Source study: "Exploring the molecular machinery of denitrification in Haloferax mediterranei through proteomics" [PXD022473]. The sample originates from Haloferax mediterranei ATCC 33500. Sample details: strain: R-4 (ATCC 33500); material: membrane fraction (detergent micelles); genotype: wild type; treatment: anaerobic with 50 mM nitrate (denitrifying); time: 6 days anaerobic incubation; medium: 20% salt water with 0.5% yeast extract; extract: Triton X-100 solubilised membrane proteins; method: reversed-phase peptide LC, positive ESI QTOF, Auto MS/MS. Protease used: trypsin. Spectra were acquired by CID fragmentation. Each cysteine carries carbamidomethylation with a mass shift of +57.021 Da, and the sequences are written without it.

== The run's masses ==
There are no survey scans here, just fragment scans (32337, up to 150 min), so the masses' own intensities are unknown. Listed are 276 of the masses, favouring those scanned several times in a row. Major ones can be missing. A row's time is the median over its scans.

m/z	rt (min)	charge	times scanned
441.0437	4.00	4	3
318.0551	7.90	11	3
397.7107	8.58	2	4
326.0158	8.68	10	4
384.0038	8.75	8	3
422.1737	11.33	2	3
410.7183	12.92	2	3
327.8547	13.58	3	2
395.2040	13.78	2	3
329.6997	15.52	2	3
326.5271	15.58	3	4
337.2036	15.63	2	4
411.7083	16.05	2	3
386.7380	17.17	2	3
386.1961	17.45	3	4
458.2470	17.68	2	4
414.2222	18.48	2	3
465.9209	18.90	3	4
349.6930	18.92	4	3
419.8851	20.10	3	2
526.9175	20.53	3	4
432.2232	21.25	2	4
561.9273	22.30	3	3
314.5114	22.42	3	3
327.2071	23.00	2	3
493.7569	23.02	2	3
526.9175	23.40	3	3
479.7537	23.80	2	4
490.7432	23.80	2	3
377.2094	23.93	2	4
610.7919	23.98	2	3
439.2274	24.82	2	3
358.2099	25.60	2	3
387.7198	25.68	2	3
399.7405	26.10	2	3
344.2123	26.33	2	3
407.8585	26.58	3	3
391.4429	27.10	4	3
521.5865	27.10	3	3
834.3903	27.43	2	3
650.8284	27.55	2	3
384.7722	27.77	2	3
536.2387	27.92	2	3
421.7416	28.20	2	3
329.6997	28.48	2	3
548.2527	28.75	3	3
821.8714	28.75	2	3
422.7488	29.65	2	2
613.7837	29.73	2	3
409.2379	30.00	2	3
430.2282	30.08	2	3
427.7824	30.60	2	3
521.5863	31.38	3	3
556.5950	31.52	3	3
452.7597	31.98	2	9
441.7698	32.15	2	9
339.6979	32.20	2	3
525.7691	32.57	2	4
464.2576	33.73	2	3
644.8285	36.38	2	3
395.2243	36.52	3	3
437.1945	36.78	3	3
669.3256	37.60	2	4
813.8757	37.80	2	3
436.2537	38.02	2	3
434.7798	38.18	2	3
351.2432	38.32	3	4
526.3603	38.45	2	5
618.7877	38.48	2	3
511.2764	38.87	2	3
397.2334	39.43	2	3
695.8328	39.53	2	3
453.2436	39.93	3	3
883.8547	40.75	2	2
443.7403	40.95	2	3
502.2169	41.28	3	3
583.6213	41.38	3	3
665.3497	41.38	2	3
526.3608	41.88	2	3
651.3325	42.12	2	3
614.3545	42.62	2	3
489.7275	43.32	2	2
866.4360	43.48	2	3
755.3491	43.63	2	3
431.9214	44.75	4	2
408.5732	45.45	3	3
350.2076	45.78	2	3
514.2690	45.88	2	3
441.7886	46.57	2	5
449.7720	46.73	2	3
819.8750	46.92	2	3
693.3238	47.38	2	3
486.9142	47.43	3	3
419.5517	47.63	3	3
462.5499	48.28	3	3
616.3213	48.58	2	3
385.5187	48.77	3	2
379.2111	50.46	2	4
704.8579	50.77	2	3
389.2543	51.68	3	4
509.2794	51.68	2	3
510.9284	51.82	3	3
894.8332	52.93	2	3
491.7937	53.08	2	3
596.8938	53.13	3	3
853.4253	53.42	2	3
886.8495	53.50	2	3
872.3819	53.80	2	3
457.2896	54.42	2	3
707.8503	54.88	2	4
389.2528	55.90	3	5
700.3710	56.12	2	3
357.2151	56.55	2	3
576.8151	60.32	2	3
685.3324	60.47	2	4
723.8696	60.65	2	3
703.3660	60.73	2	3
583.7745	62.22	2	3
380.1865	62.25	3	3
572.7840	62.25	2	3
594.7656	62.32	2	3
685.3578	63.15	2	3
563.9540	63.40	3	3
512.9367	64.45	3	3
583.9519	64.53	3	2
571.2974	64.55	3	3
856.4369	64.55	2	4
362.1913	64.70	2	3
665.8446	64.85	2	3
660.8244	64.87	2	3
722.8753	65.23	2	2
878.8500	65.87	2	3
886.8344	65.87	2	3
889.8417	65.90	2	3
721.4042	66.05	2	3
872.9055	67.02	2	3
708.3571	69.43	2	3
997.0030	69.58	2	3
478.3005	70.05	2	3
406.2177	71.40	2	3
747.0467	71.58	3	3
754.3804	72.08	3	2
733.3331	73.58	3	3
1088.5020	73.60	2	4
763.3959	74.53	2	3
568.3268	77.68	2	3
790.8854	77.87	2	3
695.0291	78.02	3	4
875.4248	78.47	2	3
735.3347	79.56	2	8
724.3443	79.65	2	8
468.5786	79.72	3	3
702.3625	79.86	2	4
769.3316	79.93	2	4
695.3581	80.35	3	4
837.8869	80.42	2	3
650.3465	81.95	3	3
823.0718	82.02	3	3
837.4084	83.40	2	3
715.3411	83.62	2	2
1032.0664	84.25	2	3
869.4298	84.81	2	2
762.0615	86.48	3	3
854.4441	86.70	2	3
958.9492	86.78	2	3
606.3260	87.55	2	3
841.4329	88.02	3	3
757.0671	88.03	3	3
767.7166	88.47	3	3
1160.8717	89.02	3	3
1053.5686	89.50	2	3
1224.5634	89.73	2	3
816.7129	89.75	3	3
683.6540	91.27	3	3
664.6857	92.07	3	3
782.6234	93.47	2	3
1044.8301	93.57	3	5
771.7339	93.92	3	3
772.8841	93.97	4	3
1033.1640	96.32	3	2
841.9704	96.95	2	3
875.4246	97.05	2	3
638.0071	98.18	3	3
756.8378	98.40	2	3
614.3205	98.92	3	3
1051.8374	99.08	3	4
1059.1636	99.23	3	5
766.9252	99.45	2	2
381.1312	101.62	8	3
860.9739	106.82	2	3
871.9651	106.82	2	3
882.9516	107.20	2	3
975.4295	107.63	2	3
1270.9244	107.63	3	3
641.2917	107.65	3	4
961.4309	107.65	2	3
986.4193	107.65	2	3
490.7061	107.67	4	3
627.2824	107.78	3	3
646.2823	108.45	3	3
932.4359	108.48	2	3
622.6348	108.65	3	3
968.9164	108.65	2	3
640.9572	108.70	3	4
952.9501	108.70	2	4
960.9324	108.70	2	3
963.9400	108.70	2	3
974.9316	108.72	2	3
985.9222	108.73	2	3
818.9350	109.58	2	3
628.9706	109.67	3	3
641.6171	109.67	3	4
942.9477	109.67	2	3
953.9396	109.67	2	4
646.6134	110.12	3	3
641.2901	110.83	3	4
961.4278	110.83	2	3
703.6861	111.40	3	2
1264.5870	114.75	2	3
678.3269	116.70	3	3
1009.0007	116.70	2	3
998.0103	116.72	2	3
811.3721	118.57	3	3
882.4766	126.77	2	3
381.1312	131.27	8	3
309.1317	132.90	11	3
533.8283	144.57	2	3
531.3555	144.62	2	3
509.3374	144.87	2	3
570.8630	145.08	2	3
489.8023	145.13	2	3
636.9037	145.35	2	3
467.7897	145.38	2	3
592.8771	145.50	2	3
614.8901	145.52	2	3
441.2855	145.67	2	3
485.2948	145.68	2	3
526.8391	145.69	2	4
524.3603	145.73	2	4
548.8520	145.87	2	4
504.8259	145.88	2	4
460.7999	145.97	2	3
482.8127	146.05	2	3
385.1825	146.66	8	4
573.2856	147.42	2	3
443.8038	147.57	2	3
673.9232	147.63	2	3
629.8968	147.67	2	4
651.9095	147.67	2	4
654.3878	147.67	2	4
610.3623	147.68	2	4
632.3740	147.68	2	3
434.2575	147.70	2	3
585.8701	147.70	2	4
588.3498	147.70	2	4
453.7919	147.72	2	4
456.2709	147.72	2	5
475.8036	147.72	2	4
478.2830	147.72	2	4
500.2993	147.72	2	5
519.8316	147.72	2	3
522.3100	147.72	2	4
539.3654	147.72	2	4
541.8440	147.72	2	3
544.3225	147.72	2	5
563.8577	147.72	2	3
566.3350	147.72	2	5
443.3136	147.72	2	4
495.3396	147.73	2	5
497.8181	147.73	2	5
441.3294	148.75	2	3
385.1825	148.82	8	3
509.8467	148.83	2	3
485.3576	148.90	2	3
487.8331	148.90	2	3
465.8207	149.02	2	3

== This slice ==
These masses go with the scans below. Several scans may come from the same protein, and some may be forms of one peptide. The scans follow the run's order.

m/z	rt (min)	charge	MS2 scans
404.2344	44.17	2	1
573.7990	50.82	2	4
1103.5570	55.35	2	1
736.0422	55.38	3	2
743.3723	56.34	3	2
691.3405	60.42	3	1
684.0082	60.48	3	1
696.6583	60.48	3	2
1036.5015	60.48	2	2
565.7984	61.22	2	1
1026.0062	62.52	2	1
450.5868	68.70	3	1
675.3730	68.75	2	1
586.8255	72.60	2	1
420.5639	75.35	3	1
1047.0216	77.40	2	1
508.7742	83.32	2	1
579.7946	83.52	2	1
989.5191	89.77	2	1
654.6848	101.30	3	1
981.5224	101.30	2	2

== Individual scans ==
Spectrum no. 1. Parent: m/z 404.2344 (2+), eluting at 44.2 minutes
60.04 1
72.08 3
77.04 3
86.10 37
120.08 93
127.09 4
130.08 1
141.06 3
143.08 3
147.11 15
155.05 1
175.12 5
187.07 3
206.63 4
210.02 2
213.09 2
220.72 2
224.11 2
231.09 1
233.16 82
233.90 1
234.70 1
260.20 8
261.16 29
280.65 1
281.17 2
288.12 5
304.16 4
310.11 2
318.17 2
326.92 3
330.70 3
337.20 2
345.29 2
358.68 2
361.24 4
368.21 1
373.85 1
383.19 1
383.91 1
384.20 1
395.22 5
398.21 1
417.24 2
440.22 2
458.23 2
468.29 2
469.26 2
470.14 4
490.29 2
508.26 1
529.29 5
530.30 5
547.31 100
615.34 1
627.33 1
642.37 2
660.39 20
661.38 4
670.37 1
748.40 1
Top candidate: FLGETLK
Probability: 99%
From: A-type ATP synthase subunit B (atpB, I3R1D2)
What each peak is: immonium L/I = 86.10, immonium F = 120.08, y1-NH3 = 130.08, y1 = 147.11, int(GE) = 187.07, a2 = 233.16, y2 = 260.20, b2 = 261.16, int(GET) = 288.12, b3 = 318.17, y6^2 = 330.70, y3 = 361.24, p-H2O^2 = 395.22, y4 = 490.29, y5-H2O = 529.29, y5 = 547.31, y6-H2O = 642.37, y6 = 660.39

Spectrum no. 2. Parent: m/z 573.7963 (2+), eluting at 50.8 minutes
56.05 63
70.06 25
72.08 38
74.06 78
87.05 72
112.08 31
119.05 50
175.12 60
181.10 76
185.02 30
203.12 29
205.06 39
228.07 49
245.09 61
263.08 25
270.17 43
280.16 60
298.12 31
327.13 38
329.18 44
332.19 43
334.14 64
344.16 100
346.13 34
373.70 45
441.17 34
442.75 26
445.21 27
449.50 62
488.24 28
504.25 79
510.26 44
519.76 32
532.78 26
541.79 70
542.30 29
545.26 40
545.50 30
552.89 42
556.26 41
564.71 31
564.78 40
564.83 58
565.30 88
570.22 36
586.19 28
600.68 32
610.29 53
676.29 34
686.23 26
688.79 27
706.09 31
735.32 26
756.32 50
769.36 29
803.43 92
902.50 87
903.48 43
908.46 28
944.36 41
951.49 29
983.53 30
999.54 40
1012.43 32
Top candidate: M[+15.9949]PVTEDLLGR
Probability: 99%
From: A-type ATP synthase subunit B (atpB, I3R1D2)
What each peak is: immonium P = 70.06, immonium V = 72.08, immonium T = 74.06, y1 = 175.12, b2-CH4SO = 181.10, b2 = 245.09, b3 = 344.16, y8-H2O^2 = 442.75, b4 = 445.21, p-H2O^2 = 564.78, y7 = 803.43, y8 = 902.50

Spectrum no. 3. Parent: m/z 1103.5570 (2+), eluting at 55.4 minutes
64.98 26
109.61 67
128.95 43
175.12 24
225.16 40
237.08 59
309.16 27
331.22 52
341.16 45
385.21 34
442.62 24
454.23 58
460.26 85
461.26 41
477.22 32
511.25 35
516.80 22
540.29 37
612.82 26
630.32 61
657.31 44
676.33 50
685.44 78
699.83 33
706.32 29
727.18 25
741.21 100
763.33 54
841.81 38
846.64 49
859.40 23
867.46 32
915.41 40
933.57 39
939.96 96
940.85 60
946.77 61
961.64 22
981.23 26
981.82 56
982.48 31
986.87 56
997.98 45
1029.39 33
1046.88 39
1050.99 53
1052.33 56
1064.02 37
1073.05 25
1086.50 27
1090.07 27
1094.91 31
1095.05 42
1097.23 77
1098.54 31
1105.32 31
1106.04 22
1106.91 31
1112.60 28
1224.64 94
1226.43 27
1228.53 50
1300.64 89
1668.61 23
Top candidate: VLDGSGQPIDGGPEIVPDERR
Probability: 90%
From: A-type ATP synthase subunit B (atpB, I3R1D2)
What each peak is: y2 = 331.22, b4 = 385.21, b5-H2O = 454.23, y3 = 460.26, b6-H2O = 511.25, y11^2 = 612.82, b7 = 657.31, b9 = 867.46, y18^2 = 939.96, b10 = 982.48, p-NH3^2 = 1095.05, y11 = 1224.64

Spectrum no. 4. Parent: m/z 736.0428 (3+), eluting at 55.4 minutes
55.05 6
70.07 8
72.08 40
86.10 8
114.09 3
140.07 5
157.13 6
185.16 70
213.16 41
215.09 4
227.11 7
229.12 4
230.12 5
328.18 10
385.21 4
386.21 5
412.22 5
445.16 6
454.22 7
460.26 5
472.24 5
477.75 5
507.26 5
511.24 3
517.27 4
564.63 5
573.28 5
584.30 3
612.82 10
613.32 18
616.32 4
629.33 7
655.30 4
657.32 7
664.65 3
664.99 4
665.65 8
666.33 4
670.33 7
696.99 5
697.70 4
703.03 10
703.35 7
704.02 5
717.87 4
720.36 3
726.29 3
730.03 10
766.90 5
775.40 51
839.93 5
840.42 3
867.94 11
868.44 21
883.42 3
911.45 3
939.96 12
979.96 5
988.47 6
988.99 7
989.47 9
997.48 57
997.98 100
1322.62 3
The same neutral mass as scan 3, in a different charge state and at about the same time. Shared peaks include scan 3's b4, b7, y3, y11^2 and y18^2.
Top candidate: VLDGSGQPIDGGPEIVPDERR
Probability: 99%
From: A-type ATP synthase subunit B (atpB, I3R1D2)
What each peak is: immonium P = 70.07, immonium V = 72.08, immonium L/I = 86.10, a2 = 185.16, b2 = 213.16, int(LD) = 229.12, b4 = 385.21, y6^2 = 386.21, b5-H2O = 454.22, y3 = 460.26, b5 = 472.24, b6-H2O = 511.24, y10^2 = 584.30, y11^2 = 612.82, a7 = 629.33, y5-NH3 = 655.30, b7 = 657.32, y12^2 = 670.33, y13-H2O^2 = 717.87, p-H2O^3 = 730.03, y14-NH3^2 = 766.90, y14^2 = 775.40, y16^2 = 867.94, y16^2 iso1 = 868.44, y17^2 = 911.45, y18^2 = 939.96, y19-H2O^2 = 988.47, y19^2 = 997.48, y19^2 iso1 = 997.98, b14 = 1322.62

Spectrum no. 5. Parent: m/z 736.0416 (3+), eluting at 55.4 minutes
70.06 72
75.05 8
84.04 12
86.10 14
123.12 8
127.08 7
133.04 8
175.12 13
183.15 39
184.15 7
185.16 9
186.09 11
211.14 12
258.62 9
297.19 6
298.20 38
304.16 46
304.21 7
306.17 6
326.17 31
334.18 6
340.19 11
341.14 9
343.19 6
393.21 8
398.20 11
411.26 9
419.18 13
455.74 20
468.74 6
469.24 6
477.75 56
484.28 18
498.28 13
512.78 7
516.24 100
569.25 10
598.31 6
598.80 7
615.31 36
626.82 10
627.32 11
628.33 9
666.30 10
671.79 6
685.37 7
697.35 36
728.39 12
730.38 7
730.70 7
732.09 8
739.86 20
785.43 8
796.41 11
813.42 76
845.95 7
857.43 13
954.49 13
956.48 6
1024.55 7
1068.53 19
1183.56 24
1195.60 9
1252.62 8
Top candidate: RVLDGSGQPIDGGPEIVPDER
Probability: 99%
From: A-type ATP synthase subunit B (atpB, I3R1D2)
What each peak is: immonium P = 70.06, immonium E-H2O = 84.04, immonium L/I = 86.10, y1 = 175.12, int(PI-CO) = 183.15, int(GQ) = 186.09, int(PI) = 211.14, y4^2 = 258.62, y2 = 304.16, int(PID) = 326.17, b7-H2O^2 = 334.18, int(PEI) = 340.19, int(GGPE) = 341.14, b7^2 = 343.19, b8-H2O^2 = 398.20, y3 = 419.18, b9^2 = 455.74, y8-H2O^2 = 468.74, y8-NH3^2 = 469.24, y8^2 = 477.75, b4 = 484.28, y4 = 516.24, b12^2 = 598.31, b12^2 iso1 = 598.80, y5 = 615.31, b13^2 = 626.82, b13^2 iso1 = 627.32, b6 = 628.33, b7 = 685.37, y13^2 = 697.35, y6 = 728.39, p-NH3^3 = 730.38, b15^2 = 739.86, b16^2 = 796.41, b8 = 813.42, b17^2 = 845.95, y7 = 857.43, y8 = 954.49, y10 = 1068.53, y11 = 1183.56, b12 = 1195.60, b13 = 1252.62

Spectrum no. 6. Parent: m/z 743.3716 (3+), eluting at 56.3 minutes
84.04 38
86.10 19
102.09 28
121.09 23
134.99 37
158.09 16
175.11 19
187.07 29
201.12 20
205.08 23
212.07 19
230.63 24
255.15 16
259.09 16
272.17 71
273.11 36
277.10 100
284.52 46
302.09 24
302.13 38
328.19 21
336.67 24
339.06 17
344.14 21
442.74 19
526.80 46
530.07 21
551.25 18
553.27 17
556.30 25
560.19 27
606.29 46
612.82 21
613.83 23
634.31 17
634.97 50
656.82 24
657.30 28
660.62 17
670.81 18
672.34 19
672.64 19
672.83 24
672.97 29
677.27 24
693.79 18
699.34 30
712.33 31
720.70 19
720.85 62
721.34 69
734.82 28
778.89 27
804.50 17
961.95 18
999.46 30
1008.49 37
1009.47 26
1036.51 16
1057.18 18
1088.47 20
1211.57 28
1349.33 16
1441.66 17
Top candidate: VLDGSGQPIDGGPEIVPDERR with a sodium ion in place of a proton (+21.982 Da) (unlocalised)
Probability: 40%
From: A-type ATP synthase subunit B (atpB, I3R1D2), if the peptide is right
What each peak is: immonium L/I = 86.10, y1-NH3 = 158.09, y3^2 = 230.63, b3 = 328.19, y11^2 = 612.82, y5 = 672.34, y19-H2O^2 = 999.46

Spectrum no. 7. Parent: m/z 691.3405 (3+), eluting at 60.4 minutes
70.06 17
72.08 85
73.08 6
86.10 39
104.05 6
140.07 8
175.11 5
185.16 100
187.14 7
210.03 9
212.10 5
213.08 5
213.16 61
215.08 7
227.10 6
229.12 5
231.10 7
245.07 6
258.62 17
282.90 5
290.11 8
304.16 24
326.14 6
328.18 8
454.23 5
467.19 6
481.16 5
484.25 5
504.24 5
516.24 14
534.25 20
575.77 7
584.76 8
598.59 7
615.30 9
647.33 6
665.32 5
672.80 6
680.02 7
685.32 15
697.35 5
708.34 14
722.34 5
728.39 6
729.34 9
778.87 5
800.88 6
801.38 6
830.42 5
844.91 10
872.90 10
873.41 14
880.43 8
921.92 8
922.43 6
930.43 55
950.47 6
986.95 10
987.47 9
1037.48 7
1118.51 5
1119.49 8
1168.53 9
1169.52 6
Compared with scan 5, this peptide measures about 134.10 Da lighter. The peaks in common include scan 5's y2, y4, y4^2, y5 and y6. Moved by the same mass: scan 5's b13 to 1118.51 (b12 here).
Top candidate: VLDGSGQPIDGGPEIVPDER + a sodium ion in place of a proton (+21.982 Da) (site open)
Probability: 90%
From: A-type ATP synthase subunit B (atpB, I3R1D2)
What each peak is: immonium P = 70.06, immonium V = 72.08, immonium V iso1 = 73.08, immonium L/I = 86.10, a2 = 185.16, int(PD) = 213.08, b2 = 213.16, int(LD) = 229.12, int(DE) = 245.07, y4^2 = 258.62, y2 = 304.16, b3 = 328.18, b5-H2O = 454.23, y4 = 516.24, y5 = 615.30, p-H2O^3 = 685.32, y13^2 = 708.34, y6 = 728.39, y15^2 = 800.88, y15^2 iso1 = 801.38, y17^2 = 872.90, y17^2 iso1 = 873.41, y18-NH3^2 = 921.92, y18^2 = 930.43, y19^2 = 986.95, b12 = 1118.51

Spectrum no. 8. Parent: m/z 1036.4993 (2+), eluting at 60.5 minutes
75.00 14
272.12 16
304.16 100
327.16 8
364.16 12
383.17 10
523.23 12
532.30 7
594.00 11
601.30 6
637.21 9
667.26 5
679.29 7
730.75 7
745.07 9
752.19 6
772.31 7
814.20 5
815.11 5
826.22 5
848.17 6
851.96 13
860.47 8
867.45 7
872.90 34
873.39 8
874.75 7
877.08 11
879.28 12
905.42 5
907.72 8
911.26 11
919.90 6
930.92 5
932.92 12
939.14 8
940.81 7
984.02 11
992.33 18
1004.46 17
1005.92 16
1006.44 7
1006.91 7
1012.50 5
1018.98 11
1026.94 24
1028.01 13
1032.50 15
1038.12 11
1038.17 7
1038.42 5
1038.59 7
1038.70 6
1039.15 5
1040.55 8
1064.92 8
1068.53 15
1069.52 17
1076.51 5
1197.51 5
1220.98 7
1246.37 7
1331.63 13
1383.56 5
Top candidate: VLDGSGQPIDGGPEIVPDER, carrying a sodium ion in place of a proton (+21.982 Da) at an undetermined site
Probability: 30%
From: A-type ATP synthase subunit B (atpB, I3R1D2), if the peptide is right
What each peak is: y2 = 304.16, b7 = 679.29, b10 = 1004.46, y10 = 1068.53

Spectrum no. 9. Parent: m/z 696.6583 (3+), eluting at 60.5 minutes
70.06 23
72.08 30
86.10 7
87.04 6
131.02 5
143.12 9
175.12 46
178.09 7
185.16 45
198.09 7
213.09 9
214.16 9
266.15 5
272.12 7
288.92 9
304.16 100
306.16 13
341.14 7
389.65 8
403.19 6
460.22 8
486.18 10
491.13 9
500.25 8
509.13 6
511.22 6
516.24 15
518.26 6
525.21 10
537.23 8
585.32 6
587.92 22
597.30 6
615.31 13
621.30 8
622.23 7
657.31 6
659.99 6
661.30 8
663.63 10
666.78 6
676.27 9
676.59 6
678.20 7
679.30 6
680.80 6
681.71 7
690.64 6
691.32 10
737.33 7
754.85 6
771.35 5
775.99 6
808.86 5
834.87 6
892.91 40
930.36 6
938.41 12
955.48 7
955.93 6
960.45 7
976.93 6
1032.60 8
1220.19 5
Top candidate: VLDGSGQPIDGGPEIVPDER and a calcium ion in place of two protons (+37.947 Da), position not fixed by the fragments
Probability: 40%
From: A-type ATP synthase subunit B (atpB, I3R1D2), if the peptide is right
What each peak is: immonium P = 70.06, immonium V = 72.08, immonium L/I = 86.10, y1 = 175.12, a2 = 185.16, int(PD) = 213.09, y2 = 304.16, int(GGPE) = 341.14, y4 = 516.24, y5-H2O = 597.30, y5 = 615.31, b7 = 657.31, p-H2O^3 = 690.64, b8-NH3 = 737.33, y14-H2O^2 = 771.35, y15^2 = 808.86, y18^2 = 938.41

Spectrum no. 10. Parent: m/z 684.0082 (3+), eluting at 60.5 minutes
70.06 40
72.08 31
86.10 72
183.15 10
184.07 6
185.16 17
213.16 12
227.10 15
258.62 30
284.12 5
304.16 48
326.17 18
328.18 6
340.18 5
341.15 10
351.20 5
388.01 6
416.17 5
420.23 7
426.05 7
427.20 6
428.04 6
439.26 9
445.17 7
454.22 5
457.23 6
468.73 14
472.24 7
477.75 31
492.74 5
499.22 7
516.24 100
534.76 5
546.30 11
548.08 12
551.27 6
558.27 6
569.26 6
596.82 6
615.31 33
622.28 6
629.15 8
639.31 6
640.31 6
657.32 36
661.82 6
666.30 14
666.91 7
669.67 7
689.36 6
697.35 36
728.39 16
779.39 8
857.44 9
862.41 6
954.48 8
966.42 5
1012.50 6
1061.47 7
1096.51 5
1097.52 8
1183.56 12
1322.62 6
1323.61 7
Against scan 7, the neutral mass is about 22.00 Da lighter. The peaks in common include that scan's b2, b3, y2, y4, y4^2, y5 and y6. Shifted by that mass, divided by the ion's charge: that scan's b12 to 1096.51, y13^2 to 697.35.
Top candidate: VLDGSGQPIDGGPEIVPDER
Probability: 99%
From: A-type ATP synthase subunit B (atpB, I3R1D2)
What each peak is: immonium P = 70.06, immonium V = 72.08, immonium L/I = 86.10, a2 = 185.16, b2 = 213.16, int(PE) = 227.10, y4^2 = 258.62, int(GPE) = 284.12, y2 = 304.16, int(PID) = 326.17, b3 = 328.18, int(GGPE) = 341.15, b5-H2O = 454.22, y8-H2O^2 = 468.73, b5 = 472.24, y8^2 = 477.75, y4 = 516.24, y5 = 615.31, b7-H2O = 639.31, y12-NH3^2 = 640.31, b7 = 657.32, y13^2 = 697.35, y6 = 728.39, y7 = 857.44, y8 = 954.48, b12 = 1096.51, y11 = 1183.56, b14 = 1322.62, b14 iso1 = 1323.61

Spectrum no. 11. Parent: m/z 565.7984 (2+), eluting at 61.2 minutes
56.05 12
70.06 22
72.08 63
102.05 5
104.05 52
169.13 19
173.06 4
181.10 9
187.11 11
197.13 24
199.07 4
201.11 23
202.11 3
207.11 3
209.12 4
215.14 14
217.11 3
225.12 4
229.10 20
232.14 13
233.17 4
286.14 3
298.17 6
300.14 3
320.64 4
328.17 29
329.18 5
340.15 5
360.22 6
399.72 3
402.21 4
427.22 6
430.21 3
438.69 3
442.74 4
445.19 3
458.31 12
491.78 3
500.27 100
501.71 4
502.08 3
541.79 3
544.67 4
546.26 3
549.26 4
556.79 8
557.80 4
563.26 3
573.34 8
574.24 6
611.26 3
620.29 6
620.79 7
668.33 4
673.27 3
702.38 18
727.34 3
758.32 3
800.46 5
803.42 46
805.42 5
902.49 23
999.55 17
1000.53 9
Against scan 2, the neutral mass is about 16.00 Da lighter. Recurring here: scan 2's y7 and y8. Shifted by that mass: that scan's b2 to 229.10, b3 to 328.17.
Top candidate: MPVTEDLLGR
Probability: 99%
From: A-type ATP synthase subunit B (atpB, I3R1D2)
What each peak is: immonium P = 70.06, immonium V = 72.08, immonium E = 102.05, immonium M = 104.05, int(PV-CO) = 169.13, int(PV) = 197.13, a2 = 201.11, b2 = 229.10, y2 = 232.14, int(PVT) = 298.17, b3 = 328.17, y7^2 = 402.21, int(PVTE) = 427.22, y8-H2O^2 = 442.74, y4 = 458.31, y9^2 = 500.27, p-H2O^2 = 556.79, y5 = 573.34, y6 = 702.38, y7 = 803.42, y8 = 902.49, y9 = 999.55

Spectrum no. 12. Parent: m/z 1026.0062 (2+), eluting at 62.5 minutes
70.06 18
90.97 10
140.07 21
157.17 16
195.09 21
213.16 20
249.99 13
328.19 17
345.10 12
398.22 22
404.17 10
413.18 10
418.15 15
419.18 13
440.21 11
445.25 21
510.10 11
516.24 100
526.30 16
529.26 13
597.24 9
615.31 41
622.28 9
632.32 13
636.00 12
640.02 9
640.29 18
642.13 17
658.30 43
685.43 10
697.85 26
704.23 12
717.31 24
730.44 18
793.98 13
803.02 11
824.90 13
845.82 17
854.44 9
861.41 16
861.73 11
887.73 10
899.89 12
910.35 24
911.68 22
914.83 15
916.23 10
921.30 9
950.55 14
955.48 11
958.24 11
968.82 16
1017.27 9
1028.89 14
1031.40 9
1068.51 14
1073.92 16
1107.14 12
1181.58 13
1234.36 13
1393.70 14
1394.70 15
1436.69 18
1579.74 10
Against scan 10, this peptide measures about 1.00 Da heavier. The peaks in common include scan 10's b3, y4 and y5. Moved by the same mass: that scan's b7 to 658.30.
Top candidate: VLDGSGQ[+0.9840]PIDGGPEIVPDER
Probability: 75%
Also possible: VLDGSGQPIDGGPEIVPDER isolated at M+1, probability 5%
Deamidation and a 13C precursor both add about 1 Da.
From: A-type ATP synthase subunit B (atpB, I3R1D2), if the peptide is right
What each peak is for the first candidate: immonium P = 70.06, b3 = 328.19, int(PIDGG) = 440.21, y4 = 516.24, b6 = 529.26, y5 = 615.31, b7-H2O = 640.29, b7 = 658.30, y16-H2O^2 = 824.90, y10 = 1068.51, y13 = 1393.70, y13 iso1 = 1394.70, b15 = 1436.69, y15 = 1579.74

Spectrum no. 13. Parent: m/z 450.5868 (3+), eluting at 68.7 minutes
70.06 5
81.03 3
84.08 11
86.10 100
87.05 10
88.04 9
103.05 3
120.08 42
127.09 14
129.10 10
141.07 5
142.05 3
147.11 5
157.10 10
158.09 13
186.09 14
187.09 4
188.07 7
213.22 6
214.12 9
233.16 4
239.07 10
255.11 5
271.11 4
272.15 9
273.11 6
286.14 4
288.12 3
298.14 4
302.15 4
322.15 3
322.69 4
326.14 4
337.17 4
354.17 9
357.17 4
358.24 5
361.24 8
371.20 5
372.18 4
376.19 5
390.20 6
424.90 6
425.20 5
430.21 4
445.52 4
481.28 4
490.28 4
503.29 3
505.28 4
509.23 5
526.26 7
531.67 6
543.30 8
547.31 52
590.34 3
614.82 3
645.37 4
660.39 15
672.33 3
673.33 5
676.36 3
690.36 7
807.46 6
Relative to scan 1, the neutral mass is about 542.28 Da heavier. The peaks in common include scan 1's y1, y3, y4, y5 and y6.
Top candidate: NASVK[+43.0058]FLGETLK
Probability: 90%
From: A-type ATP synthase subunit B (atpB, I3R1D2)
What each peak is: immonium K-NH3 = 84.08, immonium L/I = 86.10, a1 = 87.05, immonium F = 120.08, y1-H2O = 129.10, y1 = 147.11, a2 = 158.09, b2 = 186.09, b3-H2O = 255.11, b5^2 = 272.15, b3 = 273.11, int(GET) = 288.12, b6-NH3^2 = 337.17, b4-H2O = 354.17, y3 = 361.24, b4 = 372.18, y8-NH3^2 = 481.28, y4 = 490.28, int(SVK[+43.0058]F) = 505.28, b5-NH3 = 526.26, b5 = 543.30, y5 = 547.31, y6 = 660.39, b6-NH3 = 673.33, b6 = 690.36, y7 = 807.46

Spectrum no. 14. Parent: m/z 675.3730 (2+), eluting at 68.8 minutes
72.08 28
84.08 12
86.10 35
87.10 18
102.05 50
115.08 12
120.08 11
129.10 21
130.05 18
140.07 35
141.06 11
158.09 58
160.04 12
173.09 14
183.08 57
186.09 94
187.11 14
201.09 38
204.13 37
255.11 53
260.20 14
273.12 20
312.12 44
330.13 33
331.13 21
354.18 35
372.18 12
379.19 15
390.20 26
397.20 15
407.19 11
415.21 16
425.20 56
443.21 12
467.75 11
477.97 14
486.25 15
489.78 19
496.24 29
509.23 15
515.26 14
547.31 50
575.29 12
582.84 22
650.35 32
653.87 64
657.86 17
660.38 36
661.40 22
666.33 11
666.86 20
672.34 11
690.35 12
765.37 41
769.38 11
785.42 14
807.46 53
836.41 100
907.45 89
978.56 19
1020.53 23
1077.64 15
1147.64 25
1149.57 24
The same neutral mass as scan 13, in a different charge state and at about the same time. The peaks in common include scan 13's b2, b3, b4, b6, y5, y6 and y7.
Top candidate: NASVK[+43.0058]FLGETLK
Probability: 90%
From: A-type ATP synthase subunit B (atpB, I3R1D2)
What each peak is: immonium V = 72.08, immonium K-NH3 = 84.08, immonium L/I = 86.10, immonium E = 102.05, y1-H2O = 129.10, a2 = 158.09, b2 = 186.09, b3-H2O = 255.11, y2 = 260.20, b3 = 273.12, b4-H2O = 354.18, b4 = 372.18, b9-H2O^2 = 486.25, y8^2 = 489.78, y5 = 547.31, y10^2 = 582.84, y6 = 660.38, p-NH3^2 = 666.86, b6-H2O = 672.34, b6 = 690.35, b7-H2O = 785.42, y7 = 807.46, y8 = 978.56, y9 = 1077.64, y10-NH3 = 1147.64

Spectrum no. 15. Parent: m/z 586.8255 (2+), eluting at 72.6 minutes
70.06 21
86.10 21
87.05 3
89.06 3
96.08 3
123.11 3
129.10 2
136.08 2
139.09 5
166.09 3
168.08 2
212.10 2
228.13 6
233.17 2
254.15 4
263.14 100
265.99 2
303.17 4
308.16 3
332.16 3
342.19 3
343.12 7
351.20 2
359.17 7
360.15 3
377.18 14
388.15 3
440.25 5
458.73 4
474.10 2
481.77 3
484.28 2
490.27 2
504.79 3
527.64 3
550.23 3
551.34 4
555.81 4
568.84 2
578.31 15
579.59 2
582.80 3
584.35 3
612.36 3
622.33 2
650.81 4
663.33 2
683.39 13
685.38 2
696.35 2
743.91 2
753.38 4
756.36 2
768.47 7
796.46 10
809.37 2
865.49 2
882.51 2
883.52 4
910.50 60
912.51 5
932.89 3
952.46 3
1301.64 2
Top candidate: RDIVGAAINPF
Probability: 98%
From: A-type ATP synthase subunit B (atpB, I3R1D2)
What each peak is: immonium P = 70.06, immonium L/I = 86.10, immonium N = 87.05, y1 = 166.09, int(NP) = 212.10, int(IN) = 228.13, y2 = 263.14, b7^2 = 342.19, y3-H2O = 359.17, y3-NH3 = 360.15, y3 = 377.18, b4 = 484.28, y4 = 490.27, p-NH3^2 = 578.31, b7 = 683.39, a8 = 768.47, b8 = 796.46, a9 = 882.51, b9 = 910.50

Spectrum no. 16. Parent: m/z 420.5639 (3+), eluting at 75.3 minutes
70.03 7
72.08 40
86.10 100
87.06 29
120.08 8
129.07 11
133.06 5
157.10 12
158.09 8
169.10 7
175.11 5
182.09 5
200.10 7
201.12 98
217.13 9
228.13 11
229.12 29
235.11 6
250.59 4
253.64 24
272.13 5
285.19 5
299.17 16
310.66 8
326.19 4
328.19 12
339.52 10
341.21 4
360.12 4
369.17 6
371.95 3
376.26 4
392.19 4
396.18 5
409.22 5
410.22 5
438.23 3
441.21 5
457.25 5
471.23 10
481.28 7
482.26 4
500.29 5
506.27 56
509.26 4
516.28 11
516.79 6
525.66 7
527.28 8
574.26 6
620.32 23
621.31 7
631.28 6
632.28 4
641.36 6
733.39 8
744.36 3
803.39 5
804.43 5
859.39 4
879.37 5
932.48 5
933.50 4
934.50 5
Top candidate: DIVGAAINPFSR
Probability: 99%
From: A-type ATP synthase subunit B (atpB, I3R1D2)
What each peak is: immonium V = 72.08, immonium L/I = 86.10, immonium N = 87.06, immonium F = 120.08, int(GA) = 129.07, int(VG) = 157.10, a2 = 201.12, int(IN) = 228.13, b2 = 229.12, int(FS) = 235.11, y4^2 = 253.64, int(AIN) = 299.17, y5^2 = 310.66, b3 = 328.19, y3-NH3 = 392.19, y3 = 409.22, b5-H2O = 438.23, y4 = 506.27, y10^2 = 516.28, b6 = 527.28, y5 = 620.32, y6 = 733.39, y7 = 804.43, y9 = 932.48

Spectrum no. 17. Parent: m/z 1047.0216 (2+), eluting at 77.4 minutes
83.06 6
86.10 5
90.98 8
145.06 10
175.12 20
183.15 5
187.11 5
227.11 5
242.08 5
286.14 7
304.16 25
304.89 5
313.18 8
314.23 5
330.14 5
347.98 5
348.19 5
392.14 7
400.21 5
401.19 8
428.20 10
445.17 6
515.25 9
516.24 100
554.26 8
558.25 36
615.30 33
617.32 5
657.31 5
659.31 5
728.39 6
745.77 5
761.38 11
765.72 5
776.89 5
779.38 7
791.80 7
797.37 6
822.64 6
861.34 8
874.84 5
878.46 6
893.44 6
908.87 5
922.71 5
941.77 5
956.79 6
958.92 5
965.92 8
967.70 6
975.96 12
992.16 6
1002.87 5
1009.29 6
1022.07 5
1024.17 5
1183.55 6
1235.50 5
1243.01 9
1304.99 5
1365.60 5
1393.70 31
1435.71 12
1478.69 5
Compared with scan 10, this peptide measures about 43.03 Da heavier. Recurring here: that scan's y2, y4, y5, y6 and y11.
Top candidate: [+43.0058]-VLDGSGQPIDGGPEIVPDER
Probability: 85%
From: A-type ATP synthase subunit B (atpB, I3R1D2)
What each peak is: immonium L/I = 86.10, int(GS) = 145.06, y1 = 175.12, y2 = 304.16, b5 = 515.25, y4 = 516.24, b6-H2O = 554.26, y5 = 615.30, y6 = 728.39, y14^2 = 761.38, b8-H2O = 779.38, b8 = 797.37, b9-NH3 = 893.44, y19^2 = 975.96, y11 = 1183.55, y13 = 1393.70, b15 = 1478.69

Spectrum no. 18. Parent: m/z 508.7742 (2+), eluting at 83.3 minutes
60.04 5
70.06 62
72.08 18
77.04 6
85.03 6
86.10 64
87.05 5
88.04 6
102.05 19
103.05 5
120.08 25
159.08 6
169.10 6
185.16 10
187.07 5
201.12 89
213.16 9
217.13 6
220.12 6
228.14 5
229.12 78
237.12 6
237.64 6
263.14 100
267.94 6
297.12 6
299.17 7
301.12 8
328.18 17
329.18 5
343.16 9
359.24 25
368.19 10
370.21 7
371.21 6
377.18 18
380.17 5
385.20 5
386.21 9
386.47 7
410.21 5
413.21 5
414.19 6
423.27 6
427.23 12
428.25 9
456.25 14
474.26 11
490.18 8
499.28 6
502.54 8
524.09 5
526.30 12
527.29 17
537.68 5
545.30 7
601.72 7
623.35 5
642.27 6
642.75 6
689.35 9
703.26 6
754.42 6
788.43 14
Compared with scan 15, the neutral mass is about 156.10 Da lighter. Shared peaks include that scan's y2 and y3. Shifted by that mass: scan 15's b4 to 328.18 (b3 here), b7 to 527.29 (b6 here), b9 to 754.42 (b8 here).
Top candidate: DIVGAAINPF
Probability: 98%
From: A-type ATP synthase subunit B (atpB, I3R1D2)
What each peak is: immonium P = 70.06, immonium V = 72.08, immonium L/I = 86.10, a1 = 88.04, immonium F = 120.08, a2 = 201.12, int(IN) = 228.14, b2 = 229.12, y2 = 263.14, int(AIN) = 299.17, b3 = 328.18, y3 = 377.18, b5 = 456.25, b6 = 527.29, y7 = 689.35, b8 = 754.42, y8 = 788.43

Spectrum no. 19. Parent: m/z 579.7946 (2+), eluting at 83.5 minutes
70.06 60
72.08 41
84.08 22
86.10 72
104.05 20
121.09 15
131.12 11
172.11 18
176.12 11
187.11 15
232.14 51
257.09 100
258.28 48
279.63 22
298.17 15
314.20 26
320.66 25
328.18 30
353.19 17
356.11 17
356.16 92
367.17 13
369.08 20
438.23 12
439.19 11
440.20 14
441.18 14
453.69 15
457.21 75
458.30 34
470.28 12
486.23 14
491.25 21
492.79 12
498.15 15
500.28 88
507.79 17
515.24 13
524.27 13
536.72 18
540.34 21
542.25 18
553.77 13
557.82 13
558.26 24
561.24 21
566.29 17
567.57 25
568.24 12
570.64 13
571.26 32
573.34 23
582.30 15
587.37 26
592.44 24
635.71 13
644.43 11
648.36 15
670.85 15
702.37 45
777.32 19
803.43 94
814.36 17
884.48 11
Against scan 11, the neutral mass is about 27.99 Da heavier. The peaks in common include scan 11's y2, y5, y6, y7 and y9^2. Moved by the same mass: that scan's b2 to 257.09, b3 to 356.16.
Top candidate: [+27.9949]-MPVTEDLLGR
Probability: 90%
From: A-type ATP synthase subunit B (atpB, I3R1D2)
What each peak is: immonium P = 70.06, immonium V = 72.08, immonium L/I = 86.10, immonium M = 104.05, y2 = 232.14, b2 = 257.09, b3 = 356.16, b4-H2O = 439.19, b4 = 457.21, y9^2 = 500.28, b5-H2O = 568.24, y5 = 573.34, y6 = 702.37, y7 = 803.43, b7 = 814.36, y8-H2O = 884.48

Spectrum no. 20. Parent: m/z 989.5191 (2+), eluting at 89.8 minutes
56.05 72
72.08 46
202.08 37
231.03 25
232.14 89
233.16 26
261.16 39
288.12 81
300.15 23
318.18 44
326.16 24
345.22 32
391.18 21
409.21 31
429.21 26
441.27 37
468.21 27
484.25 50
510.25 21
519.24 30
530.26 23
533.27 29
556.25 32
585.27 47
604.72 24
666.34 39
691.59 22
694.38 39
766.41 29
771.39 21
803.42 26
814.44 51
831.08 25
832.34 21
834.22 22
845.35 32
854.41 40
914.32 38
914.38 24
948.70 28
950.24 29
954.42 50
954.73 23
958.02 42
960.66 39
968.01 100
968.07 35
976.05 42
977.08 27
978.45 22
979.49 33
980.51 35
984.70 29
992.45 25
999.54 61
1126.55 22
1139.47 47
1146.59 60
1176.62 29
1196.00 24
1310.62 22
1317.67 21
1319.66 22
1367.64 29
Against scan 11, the neutral mass is about 847.44 Da heavier. Recurring here: that scan's y2, y7 and y9.
Top candidate: FLGETLK[+43.0058]M[+15.9949]PVTEDLLGR
Probability: 90%
From: A-type ATP synthase subunit B (atpB, I3R1D2)
What each peak is: immonium V = 72.08, y2 = 232.14, a2 = 233.16, b2 = 261.16, int(GET) = 288.12, int(LGE) = 300.15, b3 = 318.18, y3 = 345.22, b4-H2O = 429.21, y4-NH3 = 441.27, b5-H2O = 530.26, int(TLK[+43.0058]M[+15.9949]) = 533.27, y13^2 = 766.41, y7 = 803.42, b7-H2O = 814.44, b8 = 979.49, p-H2O^2 = 980.51, y9 = 999.54, y10 = 1146.59, y11 = 1317.67

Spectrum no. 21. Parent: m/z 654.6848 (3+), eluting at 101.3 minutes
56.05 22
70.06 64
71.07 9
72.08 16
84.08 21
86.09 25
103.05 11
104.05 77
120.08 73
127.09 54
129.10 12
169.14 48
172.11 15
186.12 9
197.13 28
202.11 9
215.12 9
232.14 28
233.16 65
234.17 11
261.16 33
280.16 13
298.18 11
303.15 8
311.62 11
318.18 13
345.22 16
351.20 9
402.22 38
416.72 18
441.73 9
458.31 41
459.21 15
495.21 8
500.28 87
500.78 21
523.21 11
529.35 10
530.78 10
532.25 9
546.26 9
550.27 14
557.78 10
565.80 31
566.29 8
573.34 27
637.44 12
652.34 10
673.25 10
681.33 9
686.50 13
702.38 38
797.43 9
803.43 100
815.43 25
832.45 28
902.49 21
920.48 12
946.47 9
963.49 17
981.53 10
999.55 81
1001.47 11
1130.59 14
Compared with scan 20, this peptide measures about 15.99 Da lighter. The peaks in common include that scan's b2, b3, y2, y3, y7 and y9. Moved by the same mass: scan 20's b8 to 963.49, y10 to 1130.59.
Top candidate: FLGETLK[+43.0058]MPVTEDLLGR
Probability: 90%
From: A-type ATP synthase subunit B (atpB, I3R1D2)
What each peak is: immonium P = 70.06, immonium P iso1 = 71.07, immonium V = 72.08, immonium L/I = 86.09, immonium M = 104.05, immonium F = 120.08, int(PV-CO) = 169.14, int(PV) = 197.13, y2 = 232.14, a2 = 233.16, b2 = 261.16, int(PVT) = 298.18, b3 = 318.18, y3 = 345.22, y7^2 = 402.22, b7^2 = 416.72, y4 = 458.31, int(TEDL) = 459.21, y9^2 = 500.28, b9^2 = 530.78, y10^2 = 565.80, y5 = 573.34, y6 = 702.38, y7 = 803.43, b7-NH3 = 815.43, b7 = 832.45, y8 = 902.49, b8-NH3 = 946.47, b8 = 963.49, y9-H2O = 981.53, y9 = 999.55, y10 = 1130.59

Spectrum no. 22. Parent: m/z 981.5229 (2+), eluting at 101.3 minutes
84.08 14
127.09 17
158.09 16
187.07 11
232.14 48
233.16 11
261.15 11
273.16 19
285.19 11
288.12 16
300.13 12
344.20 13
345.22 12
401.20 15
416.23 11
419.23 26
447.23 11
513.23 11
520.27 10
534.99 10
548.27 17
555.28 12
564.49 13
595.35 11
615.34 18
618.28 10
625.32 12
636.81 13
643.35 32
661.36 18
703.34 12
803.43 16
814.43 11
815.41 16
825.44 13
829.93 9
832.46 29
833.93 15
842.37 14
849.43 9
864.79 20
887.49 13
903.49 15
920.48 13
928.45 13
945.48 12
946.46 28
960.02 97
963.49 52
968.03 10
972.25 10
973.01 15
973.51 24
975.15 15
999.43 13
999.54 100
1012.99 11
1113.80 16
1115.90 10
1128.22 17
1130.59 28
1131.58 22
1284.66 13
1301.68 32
Same neutral mass as scan 21, at another charge and at about the same time. The peaks in common include that scan's b7, b8, y2, y3, y7, y9 and y10.
Top candidate: FLGETLK[+43.0058]MPVTEDLLGR
Probability: 90%
From: A-type ATP synthase subunit B (atpB, I3R1D2)
What each peak is: y1-NH3 = 158.09, int(GE) = 187.07, y2 = 232.14, a2 = 233.16, int(LK[+43.0058]) = 285.19, int(GET) = 288.12, y3 = 345.22, int(LK[+43.0058]M) = 416.23, a4 = 419.23, b4 = 447.23, b5 = 548.27, b6-H2O = 643.35, b6 = 661.36, y7 = 803.43, b7-H2O = 814.43, b7 = 832.46, b8-H2O = 945.48, b8-NH3 = 946.46, b8 = 963.49, p-NH3^2 = 973.01, p-NH3^2 iso1 = 973.51, y9 = 999.54, y10 = 1130.59, y11-NH3 = 1284.66, y11 = 1301.68

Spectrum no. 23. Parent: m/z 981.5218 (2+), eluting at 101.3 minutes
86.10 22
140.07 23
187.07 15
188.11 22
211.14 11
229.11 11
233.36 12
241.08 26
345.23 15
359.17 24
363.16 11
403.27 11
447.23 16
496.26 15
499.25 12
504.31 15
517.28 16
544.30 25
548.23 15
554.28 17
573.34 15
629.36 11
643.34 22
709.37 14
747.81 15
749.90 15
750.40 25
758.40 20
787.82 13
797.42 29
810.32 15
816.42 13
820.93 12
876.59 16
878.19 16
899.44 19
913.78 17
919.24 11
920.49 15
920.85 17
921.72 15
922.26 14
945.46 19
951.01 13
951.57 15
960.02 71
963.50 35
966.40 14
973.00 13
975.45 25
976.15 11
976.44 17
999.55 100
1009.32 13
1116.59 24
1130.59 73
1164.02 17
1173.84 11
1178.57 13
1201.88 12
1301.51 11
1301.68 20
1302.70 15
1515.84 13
Top candidate: FLGETLK[+43.0058]MPVTEDLLGR
Probability: 40%
From: A-type ATP synthase subunit B (atpB, I3R1D2), if the peptide is right
What each peak is: immonium L/I = 86.10, y3 = 345.23, b4 = 447.23, int(TLK[+43.0058]M) = 517.28, y5 = 573.34, b6-H2O = 643.34, y13-NH3^2 = 749.90, y13-NH3^2 iso1 = 750.40, y13^2 = 758.40, b8 = 963.50, p-NH3^2 = 973.00, y9 = 999.55, y10 = 1130.59, y11 = 1301.68, y13 = 1515.84

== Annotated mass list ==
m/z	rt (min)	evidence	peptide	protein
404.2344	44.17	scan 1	FLGETLK	atpB
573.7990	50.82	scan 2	M[+15.9949]PVTEDLLGR	atpB
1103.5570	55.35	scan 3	VLDGSGQPIDGGPEIVPDERR	atpB
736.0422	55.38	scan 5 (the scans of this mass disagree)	RVLDGSGQPIDGGPEIVPDER	atpB
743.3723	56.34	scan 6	VLDGSGQPIDGGPEIVPDERR and a sodium ion in place of a proton (+21.982 Da), position not fixed by the fragments (only a guess)	atpB, if the peptide is right
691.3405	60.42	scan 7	VLDGSGQPIDGGPEIVPDER with a sodium ion in place of a proton (+21.982 Da) (unlocalised)	atpB
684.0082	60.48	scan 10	VLDGSGQPIDGGPEIVPDER	atpB
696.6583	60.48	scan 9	VLDGSGQPIDGGPEIVPDER + a calcium ion in place of two protons (+37.947 Da) (site open) (only a guess)	atpB, if the peptide is right
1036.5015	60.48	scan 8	VLDGSGQPIDGGPEIVPDER plus a sodium ion in place of a proton (+21.982 Da), site not determined (only a guess)	atpB, if the peptide is right
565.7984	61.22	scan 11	MPVTEDLLGR	atpB
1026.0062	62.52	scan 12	VLDGSGQ[+0.9840]PIDGGPEIVPDER (uncertain)	atpB, if the peptide is right
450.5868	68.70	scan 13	NASVK[+43.0058]FLGETLK	atpB
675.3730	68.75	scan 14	NASVK[+43.0058]FLGETLK	atpB
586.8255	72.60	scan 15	RDIVGAAINPF	atpB
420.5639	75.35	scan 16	DIVGAAINPFSR	atpB
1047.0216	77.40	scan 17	[+43.0058]-VLDGSGQPIDGGPEIVPDER	atpB
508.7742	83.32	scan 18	DIVGAAINPF	atpB
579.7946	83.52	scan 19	[+27.9949]-MPVTEDLLGR	atpB
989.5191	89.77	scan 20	FLGETLK[+43.0058]M[+15.9949]PVTEDLLGR	atpB
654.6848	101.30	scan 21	FLGETLK[+43.0058]MPVTEDLLGR	atpB
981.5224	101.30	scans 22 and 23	FLGETLK[+43.0058]MPVTEDLLGR	atpB

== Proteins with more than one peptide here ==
- Scans 1, 2, 3, 4, 5, 7, 10, 11, 13, 14, 15, 16, 17, 18, 19, 20, 21 and 22: 10 peptides of A-type ATP synthase subunit B (atpB, I3R1D2). These scans cover residues 65-119 of its 468 residues. Scans 6, 8, 9, 12 and 23 may belong here too.